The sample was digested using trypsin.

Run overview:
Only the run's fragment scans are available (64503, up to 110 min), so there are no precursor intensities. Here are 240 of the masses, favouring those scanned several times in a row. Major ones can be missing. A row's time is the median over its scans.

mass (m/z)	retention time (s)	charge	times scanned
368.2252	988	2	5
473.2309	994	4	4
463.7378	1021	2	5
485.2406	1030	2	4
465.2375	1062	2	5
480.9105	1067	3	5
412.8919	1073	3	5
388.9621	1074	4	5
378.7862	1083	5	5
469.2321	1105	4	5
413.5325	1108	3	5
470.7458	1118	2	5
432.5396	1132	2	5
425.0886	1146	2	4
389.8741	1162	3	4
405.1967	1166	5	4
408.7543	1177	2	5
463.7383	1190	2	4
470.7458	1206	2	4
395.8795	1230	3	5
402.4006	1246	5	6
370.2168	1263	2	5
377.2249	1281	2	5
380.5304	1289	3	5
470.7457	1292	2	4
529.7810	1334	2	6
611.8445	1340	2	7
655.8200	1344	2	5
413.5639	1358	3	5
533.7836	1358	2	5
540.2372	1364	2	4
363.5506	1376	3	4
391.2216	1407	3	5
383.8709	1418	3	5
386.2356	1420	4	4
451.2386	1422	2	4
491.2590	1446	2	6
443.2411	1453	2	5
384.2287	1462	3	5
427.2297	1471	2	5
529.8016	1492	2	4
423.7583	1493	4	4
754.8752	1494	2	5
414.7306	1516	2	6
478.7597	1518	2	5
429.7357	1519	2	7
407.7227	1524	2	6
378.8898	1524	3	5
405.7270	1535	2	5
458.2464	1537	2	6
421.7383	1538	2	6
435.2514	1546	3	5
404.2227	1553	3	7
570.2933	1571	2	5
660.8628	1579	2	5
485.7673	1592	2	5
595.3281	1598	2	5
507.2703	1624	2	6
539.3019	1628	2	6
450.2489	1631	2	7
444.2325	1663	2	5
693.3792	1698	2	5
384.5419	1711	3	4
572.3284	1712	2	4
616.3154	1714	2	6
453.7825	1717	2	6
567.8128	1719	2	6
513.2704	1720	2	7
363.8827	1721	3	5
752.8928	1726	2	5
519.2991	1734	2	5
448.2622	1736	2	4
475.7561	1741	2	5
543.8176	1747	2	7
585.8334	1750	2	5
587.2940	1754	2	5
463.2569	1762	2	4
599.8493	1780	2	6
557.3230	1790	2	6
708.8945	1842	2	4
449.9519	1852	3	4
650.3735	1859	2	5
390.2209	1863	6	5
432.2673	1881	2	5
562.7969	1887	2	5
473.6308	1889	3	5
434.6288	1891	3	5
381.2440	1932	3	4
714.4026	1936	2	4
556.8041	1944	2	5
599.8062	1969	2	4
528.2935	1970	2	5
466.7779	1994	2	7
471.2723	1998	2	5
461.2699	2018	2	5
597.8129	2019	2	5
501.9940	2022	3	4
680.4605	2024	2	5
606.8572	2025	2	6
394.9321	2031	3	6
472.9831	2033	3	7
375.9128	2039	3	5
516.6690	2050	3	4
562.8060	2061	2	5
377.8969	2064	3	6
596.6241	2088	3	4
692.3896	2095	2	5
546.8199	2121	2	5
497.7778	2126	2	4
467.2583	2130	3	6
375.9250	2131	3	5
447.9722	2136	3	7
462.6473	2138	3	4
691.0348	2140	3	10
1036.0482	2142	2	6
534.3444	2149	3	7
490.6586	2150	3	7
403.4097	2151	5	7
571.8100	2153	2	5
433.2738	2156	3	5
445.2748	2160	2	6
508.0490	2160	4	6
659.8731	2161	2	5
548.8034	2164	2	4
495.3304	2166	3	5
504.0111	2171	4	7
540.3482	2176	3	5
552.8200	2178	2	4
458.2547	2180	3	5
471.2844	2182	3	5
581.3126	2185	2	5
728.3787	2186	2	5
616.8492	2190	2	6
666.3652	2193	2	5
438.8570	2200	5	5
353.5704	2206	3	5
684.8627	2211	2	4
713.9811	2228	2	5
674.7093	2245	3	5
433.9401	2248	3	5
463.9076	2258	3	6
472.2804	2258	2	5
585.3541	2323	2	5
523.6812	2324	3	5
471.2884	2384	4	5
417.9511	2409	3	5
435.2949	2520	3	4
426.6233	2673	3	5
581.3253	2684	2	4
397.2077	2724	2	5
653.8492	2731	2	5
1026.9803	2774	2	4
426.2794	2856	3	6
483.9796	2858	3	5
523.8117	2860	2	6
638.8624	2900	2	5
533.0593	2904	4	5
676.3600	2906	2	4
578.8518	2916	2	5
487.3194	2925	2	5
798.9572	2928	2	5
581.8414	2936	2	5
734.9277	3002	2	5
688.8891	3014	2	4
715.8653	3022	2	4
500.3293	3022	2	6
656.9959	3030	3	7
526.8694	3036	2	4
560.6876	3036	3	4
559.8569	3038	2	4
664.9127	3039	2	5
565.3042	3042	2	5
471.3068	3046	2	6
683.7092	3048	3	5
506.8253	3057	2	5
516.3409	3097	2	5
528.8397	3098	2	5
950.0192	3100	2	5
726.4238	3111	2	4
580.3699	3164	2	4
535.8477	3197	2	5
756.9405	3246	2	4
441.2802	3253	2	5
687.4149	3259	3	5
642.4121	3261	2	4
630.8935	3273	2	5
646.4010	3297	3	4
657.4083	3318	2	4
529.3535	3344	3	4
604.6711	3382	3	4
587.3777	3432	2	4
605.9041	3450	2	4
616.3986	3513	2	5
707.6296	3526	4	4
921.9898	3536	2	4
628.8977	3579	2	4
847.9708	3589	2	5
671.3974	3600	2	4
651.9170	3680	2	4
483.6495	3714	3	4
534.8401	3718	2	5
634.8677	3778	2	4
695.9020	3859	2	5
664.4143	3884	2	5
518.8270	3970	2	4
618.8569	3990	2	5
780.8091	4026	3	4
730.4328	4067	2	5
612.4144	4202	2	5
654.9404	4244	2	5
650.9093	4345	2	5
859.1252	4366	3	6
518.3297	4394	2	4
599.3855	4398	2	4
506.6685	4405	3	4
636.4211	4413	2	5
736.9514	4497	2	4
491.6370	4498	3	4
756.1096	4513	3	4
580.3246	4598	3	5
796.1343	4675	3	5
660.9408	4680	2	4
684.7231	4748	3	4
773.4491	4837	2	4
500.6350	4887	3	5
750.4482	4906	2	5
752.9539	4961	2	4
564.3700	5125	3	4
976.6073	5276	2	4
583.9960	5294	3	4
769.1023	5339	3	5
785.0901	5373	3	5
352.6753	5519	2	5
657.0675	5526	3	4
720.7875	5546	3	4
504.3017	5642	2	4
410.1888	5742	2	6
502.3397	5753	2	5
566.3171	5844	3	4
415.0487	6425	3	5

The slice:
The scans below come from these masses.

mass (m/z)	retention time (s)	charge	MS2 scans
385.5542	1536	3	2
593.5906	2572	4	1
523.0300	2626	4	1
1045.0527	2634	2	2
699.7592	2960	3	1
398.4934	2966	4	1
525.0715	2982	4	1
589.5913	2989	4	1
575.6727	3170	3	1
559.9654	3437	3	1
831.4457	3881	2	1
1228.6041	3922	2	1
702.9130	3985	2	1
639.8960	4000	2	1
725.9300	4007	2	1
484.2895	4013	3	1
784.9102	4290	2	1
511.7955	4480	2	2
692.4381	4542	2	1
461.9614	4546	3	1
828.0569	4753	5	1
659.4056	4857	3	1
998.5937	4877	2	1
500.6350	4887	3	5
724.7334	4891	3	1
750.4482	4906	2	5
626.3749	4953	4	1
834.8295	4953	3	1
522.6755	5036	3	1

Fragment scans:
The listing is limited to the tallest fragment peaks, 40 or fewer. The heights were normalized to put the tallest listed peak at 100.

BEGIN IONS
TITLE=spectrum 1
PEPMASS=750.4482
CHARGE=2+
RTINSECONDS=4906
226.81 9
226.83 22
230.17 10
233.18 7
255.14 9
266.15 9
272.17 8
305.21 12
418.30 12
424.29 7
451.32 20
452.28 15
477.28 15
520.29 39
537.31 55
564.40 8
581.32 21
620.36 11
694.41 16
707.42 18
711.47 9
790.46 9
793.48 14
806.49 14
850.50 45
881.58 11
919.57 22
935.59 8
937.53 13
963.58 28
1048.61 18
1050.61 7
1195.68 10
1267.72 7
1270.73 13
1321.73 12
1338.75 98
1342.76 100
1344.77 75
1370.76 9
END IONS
What it could be:
1) (+304.21)-FELVGIPPAPR, near certain
Assignments: 272.17 = y2; 537.31 = y5; 707.42 = y7; 806.49 = y8; 919.57 = y9; 1048.61 = y10; 452.28 = b1; 581.32 = b2; 694.41 = b3; 793.48 = b4; 850.50 = b5; 963.58 = b6; 255.14 = y2-NH3; 520.29 = y5-NH3; 424.29 = a1; 935.59 = a6; 266.15 = int. PPA; 305.21 = intact tag
Probable co-eluting peptide: (+304.21)-LSDGLFLK(+304.21), 2+, precursor 750.97. Ions: 451.32 = y1; 564.40 = y2; 620.36 = b3; 711.47 = y3; 790.46 = b5; 881.58 = y5; 937.53 = b6; 1050.61 = b7

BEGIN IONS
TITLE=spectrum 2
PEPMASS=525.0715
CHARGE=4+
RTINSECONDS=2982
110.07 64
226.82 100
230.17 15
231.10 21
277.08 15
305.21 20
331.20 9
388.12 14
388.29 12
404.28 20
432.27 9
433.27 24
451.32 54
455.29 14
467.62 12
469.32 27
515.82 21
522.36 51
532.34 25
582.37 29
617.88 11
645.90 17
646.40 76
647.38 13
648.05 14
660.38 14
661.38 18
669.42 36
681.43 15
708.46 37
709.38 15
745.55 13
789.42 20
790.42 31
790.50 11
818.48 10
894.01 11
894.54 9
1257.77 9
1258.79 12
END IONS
What it could be:
1) (+304.21)-VTK(+304.21)PEAGHFAK(+304.21), near certain
Assignments: 451.32 = y1; 522.36 = y2; 669.42 = y3; 404.28 = b1; 469.32 = b3++; 582.37 = b5++; 617.88 = b6++; 646.40 = b7++; 110.07 = imm H; 305.21 = intact tag

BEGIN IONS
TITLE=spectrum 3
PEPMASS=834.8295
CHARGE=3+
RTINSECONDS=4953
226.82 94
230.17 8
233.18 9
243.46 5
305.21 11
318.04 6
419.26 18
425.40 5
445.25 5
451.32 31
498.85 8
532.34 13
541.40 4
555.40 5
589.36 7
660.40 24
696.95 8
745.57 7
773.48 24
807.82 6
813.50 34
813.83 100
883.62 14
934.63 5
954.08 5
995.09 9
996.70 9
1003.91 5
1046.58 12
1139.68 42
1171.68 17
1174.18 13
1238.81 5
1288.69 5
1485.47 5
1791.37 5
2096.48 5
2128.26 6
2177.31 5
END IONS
What it could be:
1) (+304.21)-NIGAISADAM(+15.99)EILK(+304.21)K(+304.21), near certain
Assignments: 451.32 = y1; 883.62 = y2; 996.70 = y3; 498.85 = y3++; 555.40 = y4++; 419.26 = b1; 532.34 = b2; 589.36 = b3; 660.40 = b4; 773.48 = b5; 1046.58 = b8; 813.50 = parent-CH4SO+++; 305.21 = intact tag

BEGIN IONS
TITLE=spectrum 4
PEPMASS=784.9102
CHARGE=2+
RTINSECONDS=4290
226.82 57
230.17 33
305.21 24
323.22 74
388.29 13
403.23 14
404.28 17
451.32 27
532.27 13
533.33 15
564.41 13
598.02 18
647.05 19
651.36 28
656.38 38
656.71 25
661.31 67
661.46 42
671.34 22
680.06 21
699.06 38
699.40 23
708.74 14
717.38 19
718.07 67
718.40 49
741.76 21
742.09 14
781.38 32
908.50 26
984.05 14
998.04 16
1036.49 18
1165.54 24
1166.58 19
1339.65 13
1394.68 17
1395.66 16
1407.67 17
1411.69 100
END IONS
What it could be:
1) (+304.21)-VELFDEEVER, near certain
Assignments: 403.23 = y3; 532.27 = y4; 661.31 = y5; 1036.49 = y8; 1165.54 = y9; 404.28 = b1; 533.33 = b2; 908.50 = b5; 1166.58 = b7; 305.21 = intact tag

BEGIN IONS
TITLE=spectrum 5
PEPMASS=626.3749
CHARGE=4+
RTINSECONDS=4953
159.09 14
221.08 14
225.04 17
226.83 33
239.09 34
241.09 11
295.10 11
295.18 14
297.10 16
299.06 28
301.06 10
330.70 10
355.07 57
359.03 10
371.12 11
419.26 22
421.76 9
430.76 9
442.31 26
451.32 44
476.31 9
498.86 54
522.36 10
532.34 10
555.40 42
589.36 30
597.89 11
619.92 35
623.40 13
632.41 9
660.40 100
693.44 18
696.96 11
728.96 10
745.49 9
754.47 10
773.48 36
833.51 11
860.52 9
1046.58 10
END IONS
Same neutral mass as scan 3, at another charge and at about the same time. Shared peaks include that scan's b2, b3, b4, b5, b8, y1, y3++ and y4++.
What it could be:
1) (+304.21)-NIGAISADAM(+15.99)EILK(+304.21)K(+304.21), near certain
Assignments: 451.32 = y1; 442.31 = y2++; 498.86 = y3++; 555.40 = y4++; 619.92 = y5++; 693.44 = y6++; 728.96 = y7++; 419.26 = b1; 532.34 = b2; 589.36 = b3; 660.40 = b4; 773.48 = b5; 860.52 = b6; 1046.58 = b8; 696.96 = y7-CH4SO++; 632.41 = a4; 745.49 = a5

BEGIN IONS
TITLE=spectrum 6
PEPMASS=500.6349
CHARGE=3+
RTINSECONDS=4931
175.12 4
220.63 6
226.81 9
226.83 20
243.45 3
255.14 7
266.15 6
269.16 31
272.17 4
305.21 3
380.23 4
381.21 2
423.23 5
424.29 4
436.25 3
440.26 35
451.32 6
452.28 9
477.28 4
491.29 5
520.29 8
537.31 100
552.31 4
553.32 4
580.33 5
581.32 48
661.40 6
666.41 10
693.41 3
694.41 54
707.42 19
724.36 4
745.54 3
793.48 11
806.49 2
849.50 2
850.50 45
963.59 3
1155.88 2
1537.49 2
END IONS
The same neutral mass as scan 1, in a different charge state and at about the same time. Recurring here: scan 1's b3, b4, b5, b6, y2, y5, y7 and y8.
What it could be:
1) (+304.21)-FELVGIPPAPR, near certain
Assignments: 175.12 = y1; 272.17 = y2; 440.26 = y4; 220.63 = y4++; 537.31 = y5; 269.16 = y5++; 707.42 = y7; 806.49 = y8; 452.28 = b1; 581.32 = b2; 694.41 = b3; 793.48 = b4; 850.50 = b5; 963.59 = b6; 255.14 = y2-NH3; 423.23 = y4-NH3; 520.29 = y5-NH3; 424.29 = a1; 553.32 = a2; 666.41 = a3; 266.15 = int. PPA; 305.21 = intact tag

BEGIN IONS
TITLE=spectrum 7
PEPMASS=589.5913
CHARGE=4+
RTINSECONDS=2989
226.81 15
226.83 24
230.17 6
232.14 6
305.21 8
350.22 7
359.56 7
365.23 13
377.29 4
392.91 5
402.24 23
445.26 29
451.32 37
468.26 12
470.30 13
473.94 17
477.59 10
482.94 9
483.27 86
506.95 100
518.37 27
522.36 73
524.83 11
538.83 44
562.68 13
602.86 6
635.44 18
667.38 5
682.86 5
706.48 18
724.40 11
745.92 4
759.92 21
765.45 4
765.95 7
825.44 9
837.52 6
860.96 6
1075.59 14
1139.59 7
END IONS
What it could be:
1) (+304.21)-MK(+304.21)AHQENAMAIAK(+304.21), near certain
Assignments: 451.32 = y1; 522.36 = y2; 635.44 = y3; 706.48 = y4; 837.52 = y5; 470.30 = b3++; 538.83 = b4++; 359.56 = b4+++; 602.86 = b5++; 402.24 = b5+++; 667.38 = b6++; 445.26 = b6+++; 724.40 = b7++; 483.27 = b7+++; 759.92 = b8++; 506.95 = b8+++; 825.44 = b9++; 860.96 = b10++; 305.21 = intact tag

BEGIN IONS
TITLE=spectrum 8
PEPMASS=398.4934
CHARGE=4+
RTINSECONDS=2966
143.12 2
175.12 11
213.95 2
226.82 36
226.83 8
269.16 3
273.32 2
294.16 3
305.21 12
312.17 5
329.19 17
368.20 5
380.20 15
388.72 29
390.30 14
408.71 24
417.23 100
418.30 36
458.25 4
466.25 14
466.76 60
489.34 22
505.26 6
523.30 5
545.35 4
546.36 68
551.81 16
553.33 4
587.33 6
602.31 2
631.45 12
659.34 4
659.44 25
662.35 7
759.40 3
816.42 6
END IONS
What it could be:
1) (+304.21)-LAGLVGPGRHPGR, near certain
Assignments: 175.12 = y1; 329.19 = y3; 466.25 = y4; 388.72 = y7++; 417.23 = y8++; 466.76 = y9++; 523.30 = y10++; 551.81 = y11++; 587.33 = y12++; 418.30 = b1; 489.34 = b2; 546.36 = b3; 659.44 = b4; 312.17 = y3-NH3; 662.35 = y6-NH3; 759.40 = y7-NH3; 380.20 = y7-NH3++; 816.42 = y8-NH3; 408.71 = y8-NH3++; 458.25 = y9-NH3++; 390.30 = a1; 631.45 = a4; 368.20 = int. GPGR; 602.31 = int. PGRHPG; 305.21 = intact tag

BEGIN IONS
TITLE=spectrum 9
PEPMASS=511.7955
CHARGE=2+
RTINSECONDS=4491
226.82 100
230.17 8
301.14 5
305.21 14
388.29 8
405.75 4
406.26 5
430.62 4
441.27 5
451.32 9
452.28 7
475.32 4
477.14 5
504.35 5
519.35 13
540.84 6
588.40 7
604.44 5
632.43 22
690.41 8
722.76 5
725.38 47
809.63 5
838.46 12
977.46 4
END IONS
What it could be: no peptide assigned

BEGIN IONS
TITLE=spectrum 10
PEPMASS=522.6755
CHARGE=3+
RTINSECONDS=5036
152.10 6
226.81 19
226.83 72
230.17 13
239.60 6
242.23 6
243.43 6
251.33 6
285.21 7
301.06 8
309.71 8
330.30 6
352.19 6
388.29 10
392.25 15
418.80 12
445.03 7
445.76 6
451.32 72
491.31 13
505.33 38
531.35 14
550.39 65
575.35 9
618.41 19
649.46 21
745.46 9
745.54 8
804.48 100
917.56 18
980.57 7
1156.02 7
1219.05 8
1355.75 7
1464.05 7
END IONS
What it could be:
1) (+304.21)-SIIADIVVK(+304.21), near certain
Assignments: 451.32 = y1; 550.39 = y2; 649.46 = y3; 531.35 = y7++; 392.25 = b1; 505.33 = b2; 618.41 = b3; 804.48 = b5; 917.56 = b6

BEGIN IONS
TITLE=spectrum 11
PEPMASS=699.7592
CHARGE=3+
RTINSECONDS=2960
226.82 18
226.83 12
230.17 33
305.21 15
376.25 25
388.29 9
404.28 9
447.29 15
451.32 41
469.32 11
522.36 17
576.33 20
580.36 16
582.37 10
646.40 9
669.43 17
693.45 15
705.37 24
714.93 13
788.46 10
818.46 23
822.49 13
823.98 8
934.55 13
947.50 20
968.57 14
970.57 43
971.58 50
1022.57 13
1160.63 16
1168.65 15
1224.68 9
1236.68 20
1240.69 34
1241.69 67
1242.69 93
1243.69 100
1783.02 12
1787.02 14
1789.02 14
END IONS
The same neutral mass as scan 2, at another charge and at about the same time. Recurring here: scan 2's b1, b3++, b5++, b7++, y1, y2 and y3.
What it could be:
1) (+304.21)-VTK(+304.21)PEAGHFAK(+304.21), near certain
Assignments: 451.32 = y1; 522.36 = y2; 669.43 = y3; 934.55 = y6; 1160.63 = y8; 404.28 = b1; 469.32 = b3++; 582.37 = b5++; 646.40 = b7++; 714.93 = b8++; 788.46 = b9++; 823.98 = b10++; 305.21 = intact tag
Probable co-eluting peptide: (+304.21)-AAEELEK(+304.21), 2+, precursor 699.41. Ions: 447.29 = b2; 576.33 = b3; 580.36 = y2; 693.45 = y3; 705.37 = b4; 818.46 = b5; 822.49 = y4; 947.50 = b6; 1022.57 = y6

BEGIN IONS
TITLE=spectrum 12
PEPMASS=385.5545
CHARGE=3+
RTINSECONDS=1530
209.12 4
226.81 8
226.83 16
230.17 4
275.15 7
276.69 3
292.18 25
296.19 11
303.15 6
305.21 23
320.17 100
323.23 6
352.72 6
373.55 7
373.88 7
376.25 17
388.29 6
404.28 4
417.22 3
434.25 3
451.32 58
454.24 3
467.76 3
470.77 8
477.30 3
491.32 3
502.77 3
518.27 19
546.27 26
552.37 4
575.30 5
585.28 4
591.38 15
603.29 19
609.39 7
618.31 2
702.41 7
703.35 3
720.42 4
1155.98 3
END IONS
What it could be:
1) RYPEGTK(+304.21), near certain
Assignments: 451.32 = y1; 552.37 = y2; 276.69 = y2++; 609.39 = y3; 320.17 = b2; 417.22 = b3; 209.12 = b3++; 546.27 = b4; 603.29 = b5; 591.38 = y3-H2O; 296.19 = y3-H2O++; 720.42 = y4-H2O; 303.15 = b2-NH3; 585.28 = b5-H2O; 292.18 = a2; 518.27 = a4; 575.30 = a5; 305.21 = intact tag

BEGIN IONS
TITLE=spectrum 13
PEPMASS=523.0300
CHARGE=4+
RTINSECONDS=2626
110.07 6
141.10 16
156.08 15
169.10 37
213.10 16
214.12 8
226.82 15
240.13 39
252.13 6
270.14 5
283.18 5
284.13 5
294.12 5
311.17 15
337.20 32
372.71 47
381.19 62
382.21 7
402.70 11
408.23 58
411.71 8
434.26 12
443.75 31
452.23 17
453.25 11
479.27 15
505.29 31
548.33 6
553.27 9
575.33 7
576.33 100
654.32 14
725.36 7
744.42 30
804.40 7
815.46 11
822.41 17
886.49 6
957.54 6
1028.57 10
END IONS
What it could be:
1) (+304.21)-EAAPAAAAAPAAPATTAPAGH, near certain
Assignments: 156.08 = y1; 213.10 = y2; 284.13 = y3; 381.19 = y4; 452.23 = y5; 553.27 = y6; 654.32 = y7; 725.36 = y8; 822.41 = y9; 411.71 = y9++; 434.26 = b1; 505.29 = b2; 576.33 = b3; 744.42 = b5; 815.46 = b6; 886.49 = b7; 957.54 = b8; 1028.57 = b9; 804.40 = y9-H2O; 402.70 = y9-H2O++; 548.33 = a3; 141.10 = int. AP-CO; 169.10 = int. AP; 214.12 = int. AAA; 240.13 = int. AAP; 252.13 = int. PAT-H2O; 270.14 = int. PAT; 311.17 = int. AAPA; 382.21 = int. PAAAA; 453.25 = int. PAAAAA; 110.07 = imm H

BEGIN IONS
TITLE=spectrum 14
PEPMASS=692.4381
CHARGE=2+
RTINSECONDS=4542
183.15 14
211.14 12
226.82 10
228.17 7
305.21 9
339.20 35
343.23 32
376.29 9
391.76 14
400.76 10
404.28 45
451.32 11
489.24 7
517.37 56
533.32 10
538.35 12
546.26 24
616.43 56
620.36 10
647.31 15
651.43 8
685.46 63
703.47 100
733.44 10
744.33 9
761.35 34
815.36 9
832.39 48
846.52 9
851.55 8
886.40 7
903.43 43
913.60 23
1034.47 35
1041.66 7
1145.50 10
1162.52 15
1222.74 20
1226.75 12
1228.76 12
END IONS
What it could be:
1) (+304.21)-LDSILSK(+304.21), very likely
Assignments: 451.32 = y1; 538.35 = y2; 651.43 = y3; 851.55 = y5; 533.32 = b2; 620.36 = b3; 733.44 = b4; 846.52 = b5; 305.21 = intact tag
Probable co-eluting peptide: (+304.21)-VIVSPLQMAANTGGQER, 3+, precursor 692.38. Ions: 489.24 = y4; 517.37 = b2; 546.26 = y5; 616.43 = b3; 647.31 = y6; 703.47 = b4; 761.35 = y7; 832.39 = y8; 903.43 = y9; 913.60 = b6; 1034.47 = y10; 1041.66 = b7; 1162.52 = y11

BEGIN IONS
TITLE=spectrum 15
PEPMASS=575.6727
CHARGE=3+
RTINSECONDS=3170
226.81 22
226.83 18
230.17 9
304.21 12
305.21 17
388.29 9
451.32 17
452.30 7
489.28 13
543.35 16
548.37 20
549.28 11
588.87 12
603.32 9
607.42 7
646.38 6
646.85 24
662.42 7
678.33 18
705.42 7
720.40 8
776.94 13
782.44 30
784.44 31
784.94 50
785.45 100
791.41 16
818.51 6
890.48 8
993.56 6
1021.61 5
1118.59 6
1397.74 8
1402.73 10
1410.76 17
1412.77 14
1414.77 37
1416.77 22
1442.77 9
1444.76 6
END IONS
What it could be:
1) (+304.21)-EDEIVIDRK(+304.21), near certain
Assignments: 451.32 = y1; 607.42 = y2; 304.21 = y2++; 588.87 = y7++; 646.38 = y8++; 549.28 = b2; 678.33 = b3; 791.41 = b4; 890.48 = b5; 1118.59 = b7; 705.42 = y3-NH3; 818.51 = y4-NH3; 305.21 = intact tag

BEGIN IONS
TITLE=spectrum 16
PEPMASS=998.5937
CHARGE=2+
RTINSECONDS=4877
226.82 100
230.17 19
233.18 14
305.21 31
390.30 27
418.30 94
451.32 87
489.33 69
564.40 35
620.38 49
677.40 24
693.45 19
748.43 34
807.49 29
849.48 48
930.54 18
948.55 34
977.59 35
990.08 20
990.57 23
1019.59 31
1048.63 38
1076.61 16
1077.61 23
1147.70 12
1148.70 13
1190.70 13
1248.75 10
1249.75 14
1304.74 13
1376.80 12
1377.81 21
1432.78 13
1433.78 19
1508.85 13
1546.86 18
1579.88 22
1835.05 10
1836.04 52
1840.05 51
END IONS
What it could be:
1) (+304.21)-LAMGATVAGLNEIK(+304.21), near certain
Assignments: 451.32 = y1; 564.40 = y2; 693.45 = y3; 807.49 = y4; 977.59 = y6; 1048.63 = y7; 1147.70 = y8; 1248.75 = y9; 1376.80 = y11; 418.30 = b1; 489.33 = b2; 620.38 = b3; 677.40 = b4; 748.43 = b5; 849.48 = b6; 948.55 = b7; 1019.59 = b8; 1076.61 = b9; 1432.78 = b12; 930.54 = b7-H2O; 390.30 = a1; 990.08 = parent-NH3++; 305.21 = intact tag; 1148.70 = y8 isotope; 1249.75 = y9 isotope; 1433.78 = b12 isotope

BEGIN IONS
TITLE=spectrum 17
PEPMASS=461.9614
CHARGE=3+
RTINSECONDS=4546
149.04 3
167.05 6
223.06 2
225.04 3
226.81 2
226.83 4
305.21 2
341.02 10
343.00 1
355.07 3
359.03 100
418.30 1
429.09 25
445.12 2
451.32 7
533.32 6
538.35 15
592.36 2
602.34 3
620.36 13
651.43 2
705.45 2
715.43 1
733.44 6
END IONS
Same neutral mass as scan 14, at another charge and at about the same time. The peaks in common include scan 14's b2, b3, b4, y1, y2 and y3.
What it could be:
1) (+304.21)-LDSILSK(+304.21), very likely
Assignments: 451.32 = y1; 538.35 = y2; 651.43 = y3; 418.30 = b1; 533.32 = b2; 620.36 = b3; 733.44 = b4; 602.34 = b3-H2O; 715.43 = b4-H2O; 592.36 = a3; 705.45 = a4; 305.21 = intact tag

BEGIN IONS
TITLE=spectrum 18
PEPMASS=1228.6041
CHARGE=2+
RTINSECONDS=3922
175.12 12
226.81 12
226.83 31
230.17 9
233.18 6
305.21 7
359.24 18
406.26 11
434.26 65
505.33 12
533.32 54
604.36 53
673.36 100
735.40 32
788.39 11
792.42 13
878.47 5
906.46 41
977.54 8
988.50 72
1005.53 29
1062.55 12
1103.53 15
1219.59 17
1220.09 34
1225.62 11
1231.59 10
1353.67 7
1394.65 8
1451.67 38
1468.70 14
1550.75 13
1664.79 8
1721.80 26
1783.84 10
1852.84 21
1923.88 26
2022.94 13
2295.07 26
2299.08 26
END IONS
What it could be:
1) (+304.21)-EVAMGNVGYQDSLDANEAIR, near certain
Assignments: 175.12 = y1; 359.24 = y3; 673.36 = y6; 788.39 = y7; 988.50 = y9; 1103.53 = y10; 1231.59 = y11; 1394.65 = y12; 1451.67 = y13; 1550.75 = y14; 1664.79 = y15; 1721.80 = y16; 1852.84 = y17; 1923.88 = y18; 2022.94 = y19; 434.26 = b1; 533.32 = b2; 604.36 = b3; 735.40 = b4; 792.42 = b5; 906.46 = b6; 1005.53 = b7; 1062.55 = b8; 1225.62 = b9; 1353.67 = b10; 1468.70 = b11; 1783.84 = b14; 406.26 = a1; 505.33 = a2; 878.47 = a6; 977.54 = a7; 1219.59 = parent-H2O++; 1220.09 = parent-NH3++; 305.21 = intact tag

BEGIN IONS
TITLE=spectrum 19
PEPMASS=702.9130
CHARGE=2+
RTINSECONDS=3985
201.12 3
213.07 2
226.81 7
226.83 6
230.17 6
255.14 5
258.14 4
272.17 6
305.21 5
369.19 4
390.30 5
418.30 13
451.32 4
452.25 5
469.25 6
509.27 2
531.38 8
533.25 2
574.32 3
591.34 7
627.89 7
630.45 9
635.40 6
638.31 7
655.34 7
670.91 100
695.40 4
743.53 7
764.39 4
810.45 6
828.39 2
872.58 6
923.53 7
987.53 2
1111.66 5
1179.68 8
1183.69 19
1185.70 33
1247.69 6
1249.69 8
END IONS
What it could be:
1) (+304.21)-LIVIEM(+15.99)NPR, near certain
Assignments: 272.17 = y2; 533.25 = y4; 987.53 = y8; 418.30 = b1; 531.38 = b2; 630.45 = b3; 743.53 = b4; 872.58 = b5; 255.14 = y2-NH3; 369.19 = y3-NH3; 469.25 = y4-CH4SO; 810.45 = y7-CH4SO; 923.53 = y8-CH4SO; 390.30 = a1; 670.91 = parent-CH4SO++; 305.21 = intact tag

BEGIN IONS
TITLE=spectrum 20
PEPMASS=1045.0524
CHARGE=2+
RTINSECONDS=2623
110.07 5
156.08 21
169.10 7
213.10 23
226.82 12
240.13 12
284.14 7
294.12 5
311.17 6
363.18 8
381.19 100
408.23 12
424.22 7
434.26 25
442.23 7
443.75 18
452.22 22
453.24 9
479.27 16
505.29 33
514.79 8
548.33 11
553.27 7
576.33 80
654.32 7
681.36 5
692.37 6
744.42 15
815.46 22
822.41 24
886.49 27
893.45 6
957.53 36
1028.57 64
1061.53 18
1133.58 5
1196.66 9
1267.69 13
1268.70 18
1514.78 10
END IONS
The same neutral mass as scan 13, at another charge and at about the same time. Recurring here: scan 13's y1, y2, y3, y4, y5, y6, y7 and y9.
What it could be:
1) (+304.21)-EAAPAAAAAPAAPATTAPAGH, near certain
Assignments: 156.08 = y1; 213.10 = y2; 284.14 = y3; 381.19 = y4; 452.22 = y5; 553.27 = y6; 654.32 = y7; 822.41 = y9; 893.45 = y10; 1061.53 = y12; 434.26 = b1; 505.29 = b2; 576.33 = b3; 744.42 = b5; 815.46 = b6; 886.49 = b7; 957.53 = b8; 1028.57 = b9; 1196.66 = b11; 1267.69 = b12; 363.18 = y4-H2O; 548.33 = a3; 169.10 = int. AP; 240.13 = int. AAP; 311.17 = int. AAPA; 442.23 = int. PATTA; 453.24 = int. PAAAAA; 110.07 = imm H; 1268.70 = b12 isotope

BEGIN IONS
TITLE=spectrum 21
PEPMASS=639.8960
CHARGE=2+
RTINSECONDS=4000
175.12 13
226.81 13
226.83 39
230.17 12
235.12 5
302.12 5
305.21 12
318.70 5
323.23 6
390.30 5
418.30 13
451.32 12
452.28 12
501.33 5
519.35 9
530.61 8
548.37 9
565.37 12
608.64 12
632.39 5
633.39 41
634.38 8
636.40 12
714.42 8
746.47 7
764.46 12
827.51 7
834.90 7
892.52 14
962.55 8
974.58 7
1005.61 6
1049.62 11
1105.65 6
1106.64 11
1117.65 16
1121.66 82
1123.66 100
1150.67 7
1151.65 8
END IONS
What it could be:
1) (+304.21)-FIAQQIVR, near certain
Assignments: 175.12 = y1; 714.42 = y6; 827.51 = y7; 452.28 = b1; 565.37 = b2; 636.40 = b3; 764.46 = b4; 892.52 = b5; 1005.61 = b6; 305.21 = intact tag

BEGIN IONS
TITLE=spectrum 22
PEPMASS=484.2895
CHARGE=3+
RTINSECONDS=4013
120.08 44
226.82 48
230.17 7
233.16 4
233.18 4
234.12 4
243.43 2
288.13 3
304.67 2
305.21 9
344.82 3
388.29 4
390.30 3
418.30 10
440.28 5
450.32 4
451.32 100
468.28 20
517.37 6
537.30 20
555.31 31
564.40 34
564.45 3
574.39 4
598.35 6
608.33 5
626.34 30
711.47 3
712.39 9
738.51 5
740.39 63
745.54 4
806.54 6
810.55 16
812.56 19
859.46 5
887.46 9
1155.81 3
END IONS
What it could be:
1) (+304.21)-YSANFLK(+304.21), near certain
Assignments: 451.32 = y1; 564.40 = y2; 711.47 = y3; 468.28 = b1; 555.31 = b2; 626.34 = b3; 740.39 = b4; 887.46 = b5; 537.30 = b2-H2O; 608.33 = b3-H2O; 440.28 = a1; 598.35 = a3; 712.39 = a4; 859.46 = a5; 120.08 = imm F; 305.21 = intact tag

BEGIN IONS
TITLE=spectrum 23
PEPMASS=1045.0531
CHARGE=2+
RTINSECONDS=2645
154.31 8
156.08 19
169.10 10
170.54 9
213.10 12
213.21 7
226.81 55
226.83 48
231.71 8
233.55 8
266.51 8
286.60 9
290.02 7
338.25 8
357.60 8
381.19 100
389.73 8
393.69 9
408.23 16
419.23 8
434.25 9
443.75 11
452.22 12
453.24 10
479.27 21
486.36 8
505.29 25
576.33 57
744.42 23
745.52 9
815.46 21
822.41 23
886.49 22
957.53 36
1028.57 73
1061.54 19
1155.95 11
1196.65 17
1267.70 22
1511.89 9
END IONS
Same neutral mass as scan 13, at another charge and at about the same time. The peaks in common include that scan's b7, b8, b9, y1, y2, y4, y5 and y9.
What it could be:
1) (+304.21)-EAAPAAAAAPAAPATTAPAGH, near certain
Assignments: 156.08 = y1; 213.10 = y2; 381.19 = y4; 452.22 = y5; 822.41 = y9; 1061.54 = y12; 434.25 = b1; 505.29 = b2; 576.33 = b3; 744.42 = b5; 815.46 = b6; 886.49 = b7; 957.53 = b8; 1028.57 = b9; 1196.65 = b11; 1267.70 = b12; 169.10 = int. AP; 453.24 = int. PAAAAA

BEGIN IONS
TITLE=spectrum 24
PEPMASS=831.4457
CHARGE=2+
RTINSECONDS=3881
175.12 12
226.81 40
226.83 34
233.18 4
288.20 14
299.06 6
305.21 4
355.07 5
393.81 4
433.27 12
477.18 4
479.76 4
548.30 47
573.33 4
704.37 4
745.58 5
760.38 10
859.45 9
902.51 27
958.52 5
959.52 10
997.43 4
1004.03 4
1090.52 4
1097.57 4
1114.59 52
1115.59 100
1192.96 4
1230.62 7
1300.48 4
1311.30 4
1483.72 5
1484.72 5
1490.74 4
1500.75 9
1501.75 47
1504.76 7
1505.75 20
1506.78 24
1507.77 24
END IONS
What it could be:
1) (+304.21)-QDPDVVMVGEIR, near certain
Assignments: 175.12 = y1; 288.20 = y2; 573.33 = y5; 704.37 = y6; 902.51 = y8; 1114.59 = y10; 433.27 = b1; 548.30 = b2; 760.38 = b4; 859.45 = b5; 958.52 = b6; 1097.57 = y10-NH3; 305.21 = intact tag

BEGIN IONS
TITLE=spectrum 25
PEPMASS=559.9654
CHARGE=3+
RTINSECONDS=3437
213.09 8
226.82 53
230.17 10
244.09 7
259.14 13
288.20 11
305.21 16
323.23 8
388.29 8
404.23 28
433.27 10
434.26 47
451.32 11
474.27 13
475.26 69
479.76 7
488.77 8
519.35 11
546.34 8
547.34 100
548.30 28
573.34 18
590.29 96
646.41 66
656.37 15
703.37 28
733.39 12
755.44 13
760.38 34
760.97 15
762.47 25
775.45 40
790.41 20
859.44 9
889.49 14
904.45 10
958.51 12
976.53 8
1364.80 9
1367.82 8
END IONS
Against scan 24, this peptide measures about 16.00 Da heavier. Recurring here: that scan's b1, b2, b4, b5, b6, y2 and y5.
What it could be:
1) (+304.21)-QDPDVVM(+15.99)VGEIR, very likely
Assignments: 288.20 = y2; 474.27 = y4; 573.34 = y5; 433.27 = b1; 548.30 = b2; 760.38 = b4; 859.44 = b5; 958.51 = b6; 656.37 = y6-CH4SO; 755.44 = y7-CH4SO; 305.21 = intact tag

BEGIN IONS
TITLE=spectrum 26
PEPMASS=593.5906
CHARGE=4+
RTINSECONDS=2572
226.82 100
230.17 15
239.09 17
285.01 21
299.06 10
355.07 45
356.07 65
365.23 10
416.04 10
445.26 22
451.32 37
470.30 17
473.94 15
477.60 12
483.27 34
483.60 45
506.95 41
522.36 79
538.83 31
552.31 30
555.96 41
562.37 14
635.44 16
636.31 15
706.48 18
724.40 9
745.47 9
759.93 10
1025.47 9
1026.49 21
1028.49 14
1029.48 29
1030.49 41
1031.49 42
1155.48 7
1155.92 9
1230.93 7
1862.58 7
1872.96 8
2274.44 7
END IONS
Compared with scan 7, this peptide measures about 16.00 Da heavier. Recurring here: that scan's b6+++, b7++, b7+++, b8+++, y1, y2, y3 and y4.
What it could be:
1) (+304.21)-MK(+304.21)AHQENAM(+15.99)AIAK(+304.21), near certain
Assignments: 451.32 = y1; 522.36 = y2; 635.44 = y3; 706.48 = y4; 470.30 = b3++; 538.83 = b4++; 445.26 = b6+++; 724.40 = b7++; 483.27 = b7+++; 506.95 = b8+++; 555.96 = b9+++; 483.60 = b7+++ isotope

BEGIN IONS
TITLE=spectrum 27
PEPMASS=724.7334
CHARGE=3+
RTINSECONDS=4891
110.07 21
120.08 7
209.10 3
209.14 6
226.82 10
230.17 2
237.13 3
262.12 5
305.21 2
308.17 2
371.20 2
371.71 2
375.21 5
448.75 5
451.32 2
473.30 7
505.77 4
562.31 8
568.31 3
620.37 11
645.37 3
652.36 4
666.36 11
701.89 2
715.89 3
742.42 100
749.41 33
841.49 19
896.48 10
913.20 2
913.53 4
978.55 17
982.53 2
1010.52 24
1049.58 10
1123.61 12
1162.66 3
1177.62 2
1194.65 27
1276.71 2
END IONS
What it could be:
1) (+304.21)-PAFEFNLAHVPGSINVR, near certain
Assignments: 645.37 = y6; 742.42 = y7; 371.71 = y7++; 841.49 = y8; 978.55 = y9; 1049.58 = y10; 1162.66 = y11; 1276.71 = y12; 473.30 = b2; 620.37 = b3; 749.41 = b4; 896.48 = b5; 1010.52 = b6; 1123.61 = b7; 1194.65 = b8; 666.36 = b9++; 715.89 = b10++; 371.20 = y3-NH3; 1177.62 = b8-NH3; 982.53 = a6; 209.10 = int. AH; 209.14 = int. HV-CO; 237.13 = int. HV; 262.12 = int. FN; 308.17 = int. AHV; 568.31 = int. PGSINV; 110.07 = imm H; 120.08 = imm F; 305.21 = intact tag

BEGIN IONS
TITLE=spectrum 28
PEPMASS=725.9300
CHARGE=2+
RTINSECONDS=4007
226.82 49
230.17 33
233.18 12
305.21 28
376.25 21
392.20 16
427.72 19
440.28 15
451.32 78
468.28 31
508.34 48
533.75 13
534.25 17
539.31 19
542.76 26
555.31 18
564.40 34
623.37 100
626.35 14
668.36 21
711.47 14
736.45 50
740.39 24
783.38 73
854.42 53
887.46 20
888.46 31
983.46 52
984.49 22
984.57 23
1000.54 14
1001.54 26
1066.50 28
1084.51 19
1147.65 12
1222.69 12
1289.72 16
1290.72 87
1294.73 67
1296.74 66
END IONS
Same neutral mass as scan 22, at another charge and at about the same time. Shared peaks include that scan's b1, b2, b3, b4, b5, y1, y2 and y3.
What it could be:
1) (+304.21)-YSANFLK(+304.21), near certain
Assignments: 451.32 = y1; 564.40 = y2; 711.47 = y3; 468.28 = b1; 555.31 = b2; 626.35 = b3; 740.39 = b4; 887.46 = b5; 1000.54 = b6; 440.28 = a1; 305.21 = intact tag

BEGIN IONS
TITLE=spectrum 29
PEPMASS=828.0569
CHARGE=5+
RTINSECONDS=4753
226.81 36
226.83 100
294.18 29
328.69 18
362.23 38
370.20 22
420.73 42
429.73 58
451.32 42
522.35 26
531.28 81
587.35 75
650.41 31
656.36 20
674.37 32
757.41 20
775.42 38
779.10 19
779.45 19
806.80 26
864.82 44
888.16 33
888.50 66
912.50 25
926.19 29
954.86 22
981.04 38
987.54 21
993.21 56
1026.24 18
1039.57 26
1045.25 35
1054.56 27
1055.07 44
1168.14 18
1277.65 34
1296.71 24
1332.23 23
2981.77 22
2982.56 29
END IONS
What it could be:
1) (+304.21)-GPQSTTQGVNSLAGSILLFHNK(+304.21)PGDQTEGAAK(+304.21), very likely
Assignments: 451.32 = y1; 522.35 = y2; 650.41 = y4; 779.45 = y5; 1277.65 = y10; 912.50 = y12++; 981.04 = y13++; 1054.56 = y14++; 888.16 = y20+++; 954.86 = y22+++; 362.23 = b1; 587.35 = b3; 674.37 = b4; 775.42 = b5; 656.36 = b4-H2O; 757.41 = b5-H2O; 888.50 = y20+++ isotope

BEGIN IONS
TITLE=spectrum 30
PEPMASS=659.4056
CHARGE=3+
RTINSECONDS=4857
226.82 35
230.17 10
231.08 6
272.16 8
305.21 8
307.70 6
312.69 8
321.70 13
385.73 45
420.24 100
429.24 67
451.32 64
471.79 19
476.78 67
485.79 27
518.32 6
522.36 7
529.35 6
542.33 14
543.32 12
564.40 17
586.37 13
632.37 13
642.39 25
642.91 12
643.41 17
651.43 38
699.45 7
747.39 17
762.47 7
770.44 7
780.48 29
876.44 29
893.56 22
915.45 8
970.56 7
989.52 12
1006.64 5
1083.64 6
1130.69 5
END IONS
What it could be:
1) (+304.21)-HTVQSLIIESLK(+304.21), near certain
Assignments: 451.32 = y1; 564.40 = y2; 651.43 = y3; 780.48 = y4; 893.56 = y5; 1006.64 = y6; 543.32 = b2; 272.16 = b2++; 642.39 = b3; 321.70 = b3++; 770.44 = b4; 385.73 = b4++; 429.24 = b5++; 970.56 = b6; 485.79 = b6++; 1083.64 = b7; 542.33 = b7++; 762.47 = y4-H2O; 312.69 = b3-H2O++; 420.24 = b5-H2O++; 476.78 = b6-H2O++; 305.21 = intact tag
Probable co-eluting peptide: (+304.21)-NVNDELM(+15.99)TLLNSSK(+304.21)K(+304.21), 4+, precursor 659.38. Ions: 518.32 = b2; 632.37 = b3; 747.39 = b4; 876.44 = b5; 989.52 = b6

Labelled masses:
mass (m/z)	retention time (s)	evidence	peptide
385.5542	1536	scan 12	RYPEGTK(+304.21)
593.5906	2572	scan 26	(+304.21)-MK(+304.21)AHQENAM(+15.99)AIAK(+304.21)
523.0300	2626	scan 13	(+304.21)-EAAPAAAAAPAAPATTAPAGH
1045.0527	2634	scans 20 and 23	(+304.21)-EAAPAAAAAPAAPATTAPAGH
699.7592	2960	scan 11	(+304.21)-VTK(+304.21)PEAGHFAK(+304.21)
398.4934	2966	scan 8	(+304.21)-LAGLVGPGRHPGR
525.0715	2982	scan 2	(+304.21)-VTK(+304.21)PEAGHFAK(+304.21)
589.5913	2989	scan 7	(+304.21)-MK(+304.21)AHQENAMAIAK(+304.21)
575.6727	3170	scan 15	(+304.21)-EDEIVIDRK(+304.21)
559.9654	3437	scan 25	(+304.21)-QDPDVVM(+15.99)VGEIR
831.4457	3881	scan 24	(+304.21)-QDPDVVMVGEIR
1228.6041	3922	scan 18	(+304.21)-EVAMGNVGYQDSLDANEAIR
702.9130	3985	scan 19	(+304.21)-LIVIEM(+15.99)NPR
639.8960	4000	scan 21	(+304.21)-FIAQQIVR
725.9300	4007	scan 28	(+304.21)-YSANFLK(+304.21)
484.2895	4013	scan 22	(+304.21)-YSANFLK(+304.21)
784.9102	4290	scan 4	(+304.21)-VELFDEEVER
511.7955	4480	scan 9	unknown
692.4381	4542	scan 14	(+304.21)-LDSILSK(+304.21)
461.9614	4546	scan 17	(+304.21)-LDSILSK(+304.21)
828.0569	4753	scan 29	(+304.21)-GPQSTTQGVNSLAGSILLFHNK(+304.21)PGDQTEGAAK(+304.21)
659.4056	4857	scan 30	(+304.21)-HTVQSLIIESLK(+304.21)
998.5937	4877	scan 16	(+304.21)-LAMGATVAGLNEIK(+304.21)
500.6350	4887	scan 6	(+304.21)-FELVGIPPAPR
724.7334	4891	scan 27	(+304.21)-PAFEFNLAHVPGSINVR
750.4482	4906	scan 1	(+304.21)-FELVGIPPAPR
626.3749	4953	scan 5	(+304.21)-NIGAISADAM(+15.99)EILK(+304.21)K(+304.21)
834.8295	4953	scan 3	(+304.21)-NIGAISADAM(+15.99)EILK(+304.21)K(+304.21)
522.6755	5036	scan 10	(+304.21)-SIIADIVVK(+304.21)